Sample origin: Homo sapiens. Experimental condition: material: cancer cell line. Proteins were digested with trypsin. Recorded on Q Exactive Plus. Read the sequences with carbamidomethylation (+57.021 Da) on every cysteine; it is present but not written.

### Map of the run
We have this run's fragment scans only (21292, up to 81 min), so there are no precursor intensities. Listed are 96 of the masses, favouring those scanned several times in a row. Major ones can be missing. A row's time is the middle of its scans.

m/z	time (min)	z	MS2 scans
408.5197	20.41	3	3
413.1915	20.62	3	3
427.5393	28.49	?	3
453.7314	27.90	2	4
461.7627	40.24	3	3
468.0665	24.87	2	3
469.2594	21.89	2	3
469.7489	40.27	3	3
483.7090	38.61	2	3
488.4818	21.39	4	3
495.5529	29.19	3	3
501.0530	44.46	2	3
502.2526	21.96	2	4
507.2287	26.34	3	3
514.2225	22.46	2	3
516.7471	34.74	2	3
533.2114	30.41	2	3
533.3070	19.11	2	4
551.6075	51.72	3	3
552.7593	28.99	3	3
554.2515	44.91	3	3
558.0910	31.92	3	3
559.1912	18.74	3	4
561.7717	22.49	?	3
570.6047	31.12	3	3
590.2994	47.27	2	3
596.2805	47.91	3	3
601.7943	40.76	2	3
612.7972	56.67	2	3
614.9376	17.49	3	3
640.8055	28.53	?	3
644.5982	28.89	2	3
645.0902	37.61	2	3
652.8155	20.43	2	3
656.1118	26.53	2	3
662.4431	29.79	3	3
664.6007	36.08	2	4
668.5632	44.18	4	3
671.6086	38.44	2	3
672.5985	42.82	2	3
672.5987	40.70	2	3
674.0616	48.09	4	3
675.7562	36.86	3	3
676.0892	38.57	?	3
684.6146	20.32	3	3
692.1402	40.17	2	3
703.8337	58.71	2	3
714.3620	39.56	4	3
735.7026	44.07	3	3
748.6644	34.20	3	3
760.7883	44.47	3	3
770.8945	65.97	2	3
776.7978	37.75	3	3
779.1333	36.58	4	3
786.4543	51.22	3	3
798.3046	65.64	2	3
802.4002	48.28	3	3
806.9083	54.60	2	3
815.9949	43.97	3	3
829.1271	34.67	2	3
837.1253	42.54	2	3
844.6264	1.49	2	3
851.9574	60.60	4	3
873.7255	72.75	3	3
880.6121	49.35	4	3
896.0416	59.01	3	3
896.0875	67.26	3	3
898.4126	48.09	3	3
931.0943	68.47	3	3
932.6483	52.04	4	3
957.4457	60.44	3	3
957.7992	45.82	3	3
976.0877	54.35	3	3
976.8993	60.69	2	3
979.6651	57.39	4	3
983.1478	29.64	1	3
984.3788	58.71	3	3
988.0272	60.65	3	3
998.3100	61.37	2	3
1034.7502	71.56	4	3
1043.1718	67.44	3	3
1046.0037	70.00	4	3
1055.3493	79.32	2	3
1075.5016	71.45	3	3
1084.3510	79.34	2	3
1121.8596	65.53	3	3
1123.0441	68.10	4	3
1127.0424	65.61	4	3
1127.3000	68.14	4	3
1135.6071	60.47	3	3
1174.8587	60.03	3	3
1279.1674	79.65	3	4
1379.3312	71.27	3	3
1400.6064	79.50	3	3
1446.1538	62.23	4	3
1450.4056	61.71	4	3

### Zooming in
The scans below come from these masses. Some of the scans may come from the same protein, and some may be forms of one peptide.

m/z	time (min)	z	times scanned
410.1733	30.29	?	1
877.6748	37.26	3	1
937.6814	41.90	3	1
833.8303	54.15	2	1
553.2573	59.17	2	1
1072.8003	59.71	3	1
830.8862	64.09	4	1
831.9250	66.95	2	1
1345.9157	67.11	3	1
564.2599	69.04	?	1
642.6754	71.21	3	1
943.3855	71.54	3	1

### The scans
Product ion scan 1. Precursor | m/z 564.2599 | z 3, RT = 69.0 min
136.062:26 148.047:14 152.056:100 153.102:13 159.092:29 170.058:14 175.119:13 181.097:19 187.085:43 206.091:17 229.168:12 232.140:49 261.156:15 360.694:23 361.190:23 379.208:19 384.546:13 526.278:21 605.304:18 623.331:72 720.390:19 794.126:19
Annotated peaks:
261.156: y3 +GGK
526.278: y5 +QH
623.331: y6 +P
720.390: y7 +P
360.694: y7(2+)
Proposed peptide: S(ph)RMRTCVPPQHGGK
Posterior probability: 70%
Lower-ranked matches: SRMRT(ph)CVPPQHGGK 20%
Source protein: Adhesion G protein-coupled receptor B2 (ADGRB2, O60241)

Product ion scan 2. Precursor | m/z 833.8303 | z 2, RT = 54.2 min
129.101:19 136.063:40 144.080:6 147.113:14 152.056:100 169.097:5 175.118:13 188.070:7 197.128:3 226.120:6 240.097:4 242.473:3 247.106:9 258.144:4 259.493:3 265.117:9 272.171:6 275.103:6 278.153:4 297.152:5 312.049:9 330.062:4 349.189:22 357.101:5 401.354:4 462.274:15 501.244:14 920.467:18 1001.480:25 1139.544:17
Annotated peaks:
147.113: y1 +K
278.153: y2 +M
349.189: y3 +A
462.274: y4 +I
920.467: y8
129.101: y1-H2O
275.103: b2-H2O
265.117: a2
Proposed peptide: EYDS(ph)GDTDEIIAMK
Posterior probability: 85%
Lower-ranked matches: none of these 15%
Source protein: Nucleolar protein 8 (NOL8, Q76FK4)

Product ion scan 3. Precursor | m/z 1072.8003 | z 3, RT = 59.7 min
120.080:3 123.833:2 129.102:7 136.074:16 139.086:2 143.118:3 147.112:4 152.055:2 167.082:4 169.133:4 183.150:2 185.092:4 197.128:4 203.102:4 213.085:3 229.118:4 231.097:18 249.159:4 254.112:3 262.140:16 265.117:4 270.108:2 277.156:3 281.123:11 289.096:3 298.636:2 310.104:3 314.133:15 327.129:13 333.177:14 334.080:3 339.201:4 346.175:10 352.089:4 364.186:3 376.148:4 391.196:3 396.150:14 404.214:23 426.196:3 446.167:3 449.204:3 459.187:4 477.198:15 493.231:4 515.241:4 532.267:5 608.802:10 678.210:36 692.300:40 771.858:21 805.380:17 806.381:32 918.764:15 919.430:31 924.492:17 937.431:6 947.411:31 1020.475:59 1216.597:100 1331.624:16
Annotated peaks:
147.112: y1 +K
262.140: y2 +D
333.177: y3 +A
404.214: y4 +A
532.267: y5 +Q
692.300: y6 +C
805.380: y7 +I
919.430: y8 +N
1020.475: y9 +T
1216.597: y11 +PV
608.802: y11(2+)
1331.624: y12 +D
771.858: y14(2+) +PN
947.411: y17(2+) +PSS(ph)
231.097: b2 +TE
129.102: y1-H2O
515.241: y5-NH3
806.381: y15-H3PO4(2+)
213.085: b2-H2O
314.133: b3-H2O
477.198: b4-H2O
203.102: a2
167.082: int PS-H2O
169.133: int PV-CO
185.092: int PS
197.128: int PV
229.118: int VE
265.117: int TY
289.096: int CQ
327.129: int PND
334.080: int PSS(ph)-H2O
346.175: int TYV-H2O
352.089: int PSS(ph)
364.186: int TYV
426.196: int NDPV
446.167: int EANM
493.231: int ETYV
678.210: int PSS(ph)PND
136.074: Imm-Y
Proposed peptide: TETYVEANMGLNPSS(ph)PNDPVTNICQAADK
Posterior probability: 80%
Lower-ranked matches: TETYVEANMGLNPS(ph)SPNDPVTNICQAADK 15%
Source protein: Retinoic acid receptor RXR-alpha (RXRA, P19793)

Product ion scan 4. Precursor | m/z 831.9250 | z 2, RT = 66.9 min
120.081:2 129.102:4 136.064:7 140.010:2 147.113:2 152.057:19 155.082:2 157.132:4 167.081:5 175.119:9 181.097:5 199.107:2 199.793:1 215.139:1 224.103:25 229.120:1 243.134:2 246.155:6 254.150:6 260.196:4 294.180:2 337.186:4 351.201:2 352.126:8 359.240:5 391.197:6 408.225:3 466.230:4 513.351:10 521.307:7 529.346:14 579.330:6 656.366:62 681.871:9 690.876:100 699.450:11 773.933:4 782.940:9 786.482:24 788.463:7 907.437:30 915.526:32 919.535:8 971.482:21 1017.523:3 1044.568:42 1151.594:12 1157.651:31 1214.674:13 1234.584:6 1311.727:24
Annotated peaks:
175.119: y1 +R
246.155: y2 +A
359.240: y3 +L
529.346: y5 +GL
699.450: y7 +GL
786.482: y8 +S
915.526: y9 +E
1044.568: y10 +E
1157.651: y11 +L
579.330: y11(2+)
1214.674: y12 +G
1311.727: y13 +P
656.366: y13(2+)
352.126: b3 +ALS(ph)
690.876: y14-H3PO4(2+)
254.150: b3-H3PO4
351.201: b4-H3PO4
408.225: b5-H3PO4
521.307: b6-H3PO4
157.132: a2
782.940: precursor-H3PO4(2+)
155.082: int PG
215.139: int LE-CO
243.134: int LE
Proposed peptide: ALS(ph)PGLEESGLGLLAR
Posterior probability: 99%
Lower-ranked matches: none found
Source protein: Trinucleotide repeat-containing gene 18 protein (TNRC18, O15417)

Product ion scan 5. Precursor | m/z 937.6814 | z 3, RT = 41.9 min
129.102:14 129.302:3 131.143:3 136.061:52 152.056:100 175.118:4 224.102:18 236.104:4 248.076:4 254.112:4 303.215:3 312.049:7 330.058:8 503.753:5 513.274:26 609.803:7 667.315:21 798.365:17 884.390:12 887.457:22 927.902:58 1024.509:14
Annotated peaks:
175.118: y1 +R
513.274: y5
887.457: y9
1024.509: y10 +H
609.803: y12(2+) +GH
667.315: y13(2+) +D
798.365: y15(2+) +FD
884.390: y17(2+) +GD
927.902: y18(2+) +S
503.753: y10-H2O(2+)
Proposed peptide: ATS(ph)PS(ph)S(ph)SVSGDFDDGHHSVSTPGPSR
Posterior probability: 20%
Lower-ranked matches: ATS(ph)PSS(ph)S(ph)VSGDFDDGHHSVSTPGPSR 15%; ATS(ph)PS(ph)SS(ph)VSGDFDDGHHSVSTPGPSR 15%; AT(ph)S(ph)PSS(ph)SVSGDFDDGHHSVSTPGPSR 10%; none of these 40%
Source protein: Protein polybromo-1 (PBRM1, Q86U86), if the peptide is right

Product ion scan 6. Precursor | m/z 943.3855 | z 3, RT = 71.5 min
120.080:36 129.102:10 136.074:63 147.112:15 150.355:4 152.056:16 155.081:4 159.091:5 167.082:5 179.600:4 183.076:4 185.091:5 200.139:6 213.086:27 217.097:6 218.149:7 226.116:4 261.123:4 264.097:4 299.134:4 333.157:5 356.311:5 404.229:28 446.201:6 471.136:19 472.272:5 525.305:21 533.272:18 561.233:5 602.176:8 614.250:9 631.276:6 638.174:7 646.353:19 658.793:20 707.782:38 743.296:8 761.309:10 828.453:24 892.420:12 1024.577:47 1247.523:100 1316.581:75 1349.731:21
Annotated peaks:
147.112: y1 +K
218.149: y2 +A
404.229: y3 +W
533.272: y4 +E
646.353: y5 +I
892.420: y7 +DM
707.782: y11(2+)
761.309: b7
129.102: y1-H2O
200.139: y2-H2O
1316.581: y11-H3PO4
658.793: y11-H3PO4(2+)
183.076: b2-H2O
743.296: b7-H2O
167.082: int PS-H2O
185.091: int PS
213.086: int DP
261.123: int YP
299.134: int PSN
333.157: int NFA
446.201: int PSNF
638.174: int PS(ph)EED
120.080: Imm-F
136.074: Imm-Y
159.091: Imm-W
Proposed peptide: EADPSNFANFSAYPS(ph)EEDMIEWAK
Posterior probability: 90%
Lower-ranked matches: none found
Source protein: Epidermal growth factor receptor substrate 15 (EPS15, P42566)

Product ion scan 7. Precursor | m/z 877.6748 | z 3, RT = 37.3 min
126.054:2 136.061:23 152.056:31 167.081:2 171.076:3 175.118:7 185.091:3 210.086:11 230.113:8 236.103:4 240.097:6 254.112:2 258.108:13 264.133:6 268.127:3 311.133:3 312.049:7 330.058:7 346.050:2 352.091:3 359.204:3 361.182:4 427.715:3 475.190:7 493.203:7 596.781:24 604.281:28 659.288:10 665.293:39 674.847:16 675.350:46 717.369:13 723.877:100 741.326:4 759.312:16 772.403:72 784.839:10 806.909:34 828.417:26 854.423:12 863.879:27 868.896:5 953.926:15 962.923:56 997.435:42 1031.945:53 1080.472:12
Annotated peaks:
175.118: y1 +R
361.182: y3 +GE
604.281: y5 +GW
717.369: y6 +I
854.423: y7 +H
427.715: y7(2+)
596.781: y11(2+)
741.326: y14(2+) +SSD
784.839: y15(2+) +S
863.879: y17(2+) +GT
962.923: y19(2+) +PT
759.312: y22(3+) +PSS(ph)
953.926: y19-H2O(2+)
997.435: y20-H3PO4(2+)
258.108: b3-H3PO4
352.091: int PSS(ph)
Proposed peptide: SST(ph)PSS(ph)PTGTSSSDSGGHHIGWGER
Posterior probability: 40%
Lower-ranked matches: SS(ph)TPSS(ph)PTGTSSSDSGGHHIGWGER 25%; S(ph)STPSS(ph)PTGTSSSDSGGHHIGWGER 20%
Source protein: Phosphorylase b kinase regulatory subunit alpha, liver isoform (PHKA2, P46019)

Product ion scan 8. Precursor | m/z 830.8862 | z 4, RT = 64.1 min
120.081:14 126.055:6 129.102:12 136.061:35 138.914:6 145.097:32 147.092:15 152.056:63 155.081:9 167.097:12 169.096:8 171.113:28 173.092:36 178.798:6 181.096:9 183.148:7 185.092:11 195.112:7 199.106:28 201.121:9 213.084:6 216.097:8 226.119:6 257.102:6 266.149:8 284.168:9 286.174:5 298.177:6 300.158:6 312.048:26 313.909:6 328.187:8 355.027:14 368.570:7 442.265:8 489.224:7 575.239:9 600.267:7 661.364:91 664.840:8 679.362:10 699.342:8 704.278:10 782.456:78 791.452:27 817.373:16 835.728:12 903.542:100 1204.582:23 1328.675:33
Annotated peaks:
284.168: y2 +HK
575.239: y4 +CM
704.278: y5 +E
817.373: y6 +L
1328.675: y11
664.840: y11(2+)
835.728: y22(3+)
173.092: b2 +TA
129.102: y1-H2O
699.342: y12-H3PO4(2+)
155.081: b2-H2O
600.267: b6-H2O
145.097: a2
298.177: int PVT
300.158: int TPT
120.081: Imm-F
Proposed peptide: TAESQTPTPSATSFFSGKS(ph)PVTTLLECMHK
Posterior probability: 40%
Lower-ranked matches: TAESQT(ph)PTPSATSFFSGKSPVTTLLECMHK 15%; TAESQTPT(ph)PSATSFFSGKSPVTTLLECMHK 10%; TAES(ph)QTPTPSATSFFSGKSPVTTLLECMHK 10%; none of these 25%
Source protein: Double-stranded RNA-specific adenosine deaminase (ADAR, P55265), if the peptide is right

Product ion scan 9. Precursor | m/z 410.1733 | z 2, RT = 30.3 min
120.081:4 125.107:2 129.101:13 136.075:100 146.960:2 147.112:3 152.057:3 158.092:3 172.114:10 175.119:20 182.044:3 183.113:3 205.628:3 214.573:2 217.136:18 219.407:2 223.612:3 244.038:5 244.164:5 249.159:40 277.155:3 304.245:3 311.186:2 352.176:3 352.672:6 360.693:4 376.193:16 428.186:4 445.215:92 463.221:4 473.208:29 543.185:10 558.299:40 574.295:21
Annotated peaks:
175.119: y1 +R
376.193: y4 +GSG
543.185: y5 +S(ph)
277.155: b2 +YL
158.092: y1-NH3
445.215: y5-H3PO4
558.299: y6-H3PO4
249.159: a2
136.075: Imm-Y
Proposed peptide: YLS(ph)GSGR
Posterior probability: 90%
Lower-ranked matches: none found
Source protein: Brefeldin A-inhibited guanine nucleotide-exchange protein 2 (ARFGEF2, Q9Y6D5)

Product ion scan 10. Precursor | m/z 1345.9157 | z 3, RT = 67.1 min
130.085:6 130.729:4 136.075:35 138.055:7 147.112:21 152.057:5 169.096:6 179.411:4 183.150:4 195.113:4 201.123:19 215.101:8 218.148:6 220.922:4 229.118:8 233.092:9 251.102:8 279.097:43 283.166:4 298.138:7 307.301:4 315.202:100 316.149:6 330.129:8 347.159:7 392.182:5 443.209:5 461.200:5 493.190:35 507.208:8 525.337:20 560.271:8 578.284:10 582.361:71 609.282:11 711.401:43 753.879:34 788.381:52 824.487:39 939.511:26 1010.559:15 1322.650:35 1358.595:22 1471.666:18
Annotated peaks:
147.112: y1 +K
218.148: y2 +A
315.202: y3 +P
525.337: y5 +PL
582.361: y6 +G
711.401: y7 +E
824.487: y8 +I
939.511: y9 +D
1010.559: y10 +A
279.097: b2 +YD
493.190: b4 +VD
130.085: y1-NH3
201.123: y2-NH3
283.166: y6-NH3(2+)
1322.650: y14-H3PO4
753.879: y16-H3PO4(2+)
788.381: b7-H2O
251.102: a2
169.096: int PA
215.101: int DV
229.118: int DL
298.138: int DLS-H2O
316.149: int DLS
330.129: int DVD
443.209: int DVDL
136.075: Imm-Y
Proposed peptide: YDVDLSLTTQDTEHDMVISTS(ph)PSGGS(ph)EADIEGPLPAK
Posterior probability: 30%
Lower-ranked matches: YDVDLSLTTQDTEHDMVIS(ph)TSPSGGS(ph)EADIEGPLPAK 10%; YDVDLS(ph)LTTQDTEHDMVISTSPSGGS(ph)EADIEGPLPAK 10%; YDVDLSLTTQDTEHDMVISTS(ph)PS(ph)GGSEADIEGPLPAK 10%; none of these 40%
Source protein: Protein SON (SON, P18583), if the peptide is right

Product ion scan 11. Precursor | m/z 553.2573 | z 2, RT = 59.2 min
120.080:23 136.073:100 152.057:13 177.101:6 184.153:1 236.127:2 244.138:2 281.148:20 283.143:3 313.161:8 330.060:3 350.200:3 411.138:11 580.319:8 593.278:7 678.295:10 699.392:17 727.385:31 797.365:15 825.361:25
Annotated peaks:
281.148: y2 +YV
244.138: b2 +SR
411.138: b3 +S(ph)
678.295: b6 +PLG
825.361: b7 +F
313.161: b3-H3PO4
580.319: b6-H3PO4
727.385: b7-H3PO4
797.365: a7
120.080: Imm-F
136.073: Imm-Y
Proposed peptide: SRS(ph)PLGFYV
Posterior probability: 98%
Lower-ranked matches: none found
Source protein: RNA-binding protein 12B (RBM12B, Q8IXT5)

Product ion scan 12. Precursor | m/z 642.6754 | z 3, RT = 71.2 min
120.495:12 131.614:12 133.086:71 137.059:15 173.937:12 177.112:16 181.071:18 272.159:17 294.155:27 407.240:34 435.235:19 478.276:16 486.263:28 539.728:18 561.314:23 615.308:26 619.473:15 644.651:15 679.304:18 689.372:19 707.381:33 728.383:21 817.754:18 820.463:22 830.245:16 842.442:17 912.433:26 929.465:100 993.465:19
Annotated peaks:
435.235: y3 +IM(ox)R
679.304: y5 +ED
993.465: y8 +SNL
181.071: b1 +(carb)-H
294.155: b2 +L
407.240: b3 +I
478.276: b4 +A
707.381: b6 +TQ
820.463: b7 +L
486.263: y4-CH4SO
615.308: y5-CH4SO
929.465: y8-CH4SO
561.314: b5-H2O
689.372: b6-H2O
Proposed peptide: (carb)-HLIATQLLSNLEDIM(ox)R
Posterior probability: 85%
Lower-ranked matches: none of these 15%
Source protein: Adhesion G protein-coupled receptor E5 (ADGRE5, P48960)

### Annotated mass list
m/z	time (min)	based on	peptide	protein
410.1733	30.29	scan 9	YLS(ph)GSGR	ARFGEF2
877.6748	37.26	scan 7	SST(ph)PSS(ph)PTGTSSSDSGGHHIGWGER (site uncertain)	PHKA2
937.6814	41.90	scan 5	ATS(ph)PS(ph)S(ph)SVSGDFDDGHHSVSTPGPSR (only a guess)	PBRM1, if the peptide is right
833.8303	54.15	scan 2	EYDS(ph)GDTDEIIAMK	NOL8
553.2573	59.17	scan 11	SRS(ph)PLGFYV	RBM12B
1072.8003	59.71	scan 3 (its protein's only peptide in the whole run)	TETYVEANMGLNPSS(ph)PNDPVTNICQAADK (site uncertain)	RXRA (rests on one peptide)
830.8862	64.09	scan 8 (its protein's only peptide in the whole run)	TAESQTPTPSATSFFSGKS(ph)PVTTLLECMHK (only a guess)	ADAR, if the peptide is right (rests on one peptide)
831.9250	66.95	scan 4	ALS(ph)PGLEESGLGLLAR	TNRC18
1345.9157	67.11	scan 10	YDVDLSLTTQDTEHDMVISTS(ph)PSGGS(ph)EADIEGPLPAK (only a guess)	SON, if the peptide is right
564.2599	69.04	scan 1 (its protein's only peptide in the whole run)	S(ph)RMRTCVPPQHGGK (site uncertain)	ADGRB2 (rests on one peptide)
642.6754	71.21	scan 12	(carb)-HLIATQLLSNLEDIM(ox)R	ADGRE5
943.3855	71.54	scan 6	EADPSNFANFSAYPS(ph)EEDMIEWAK	EPS15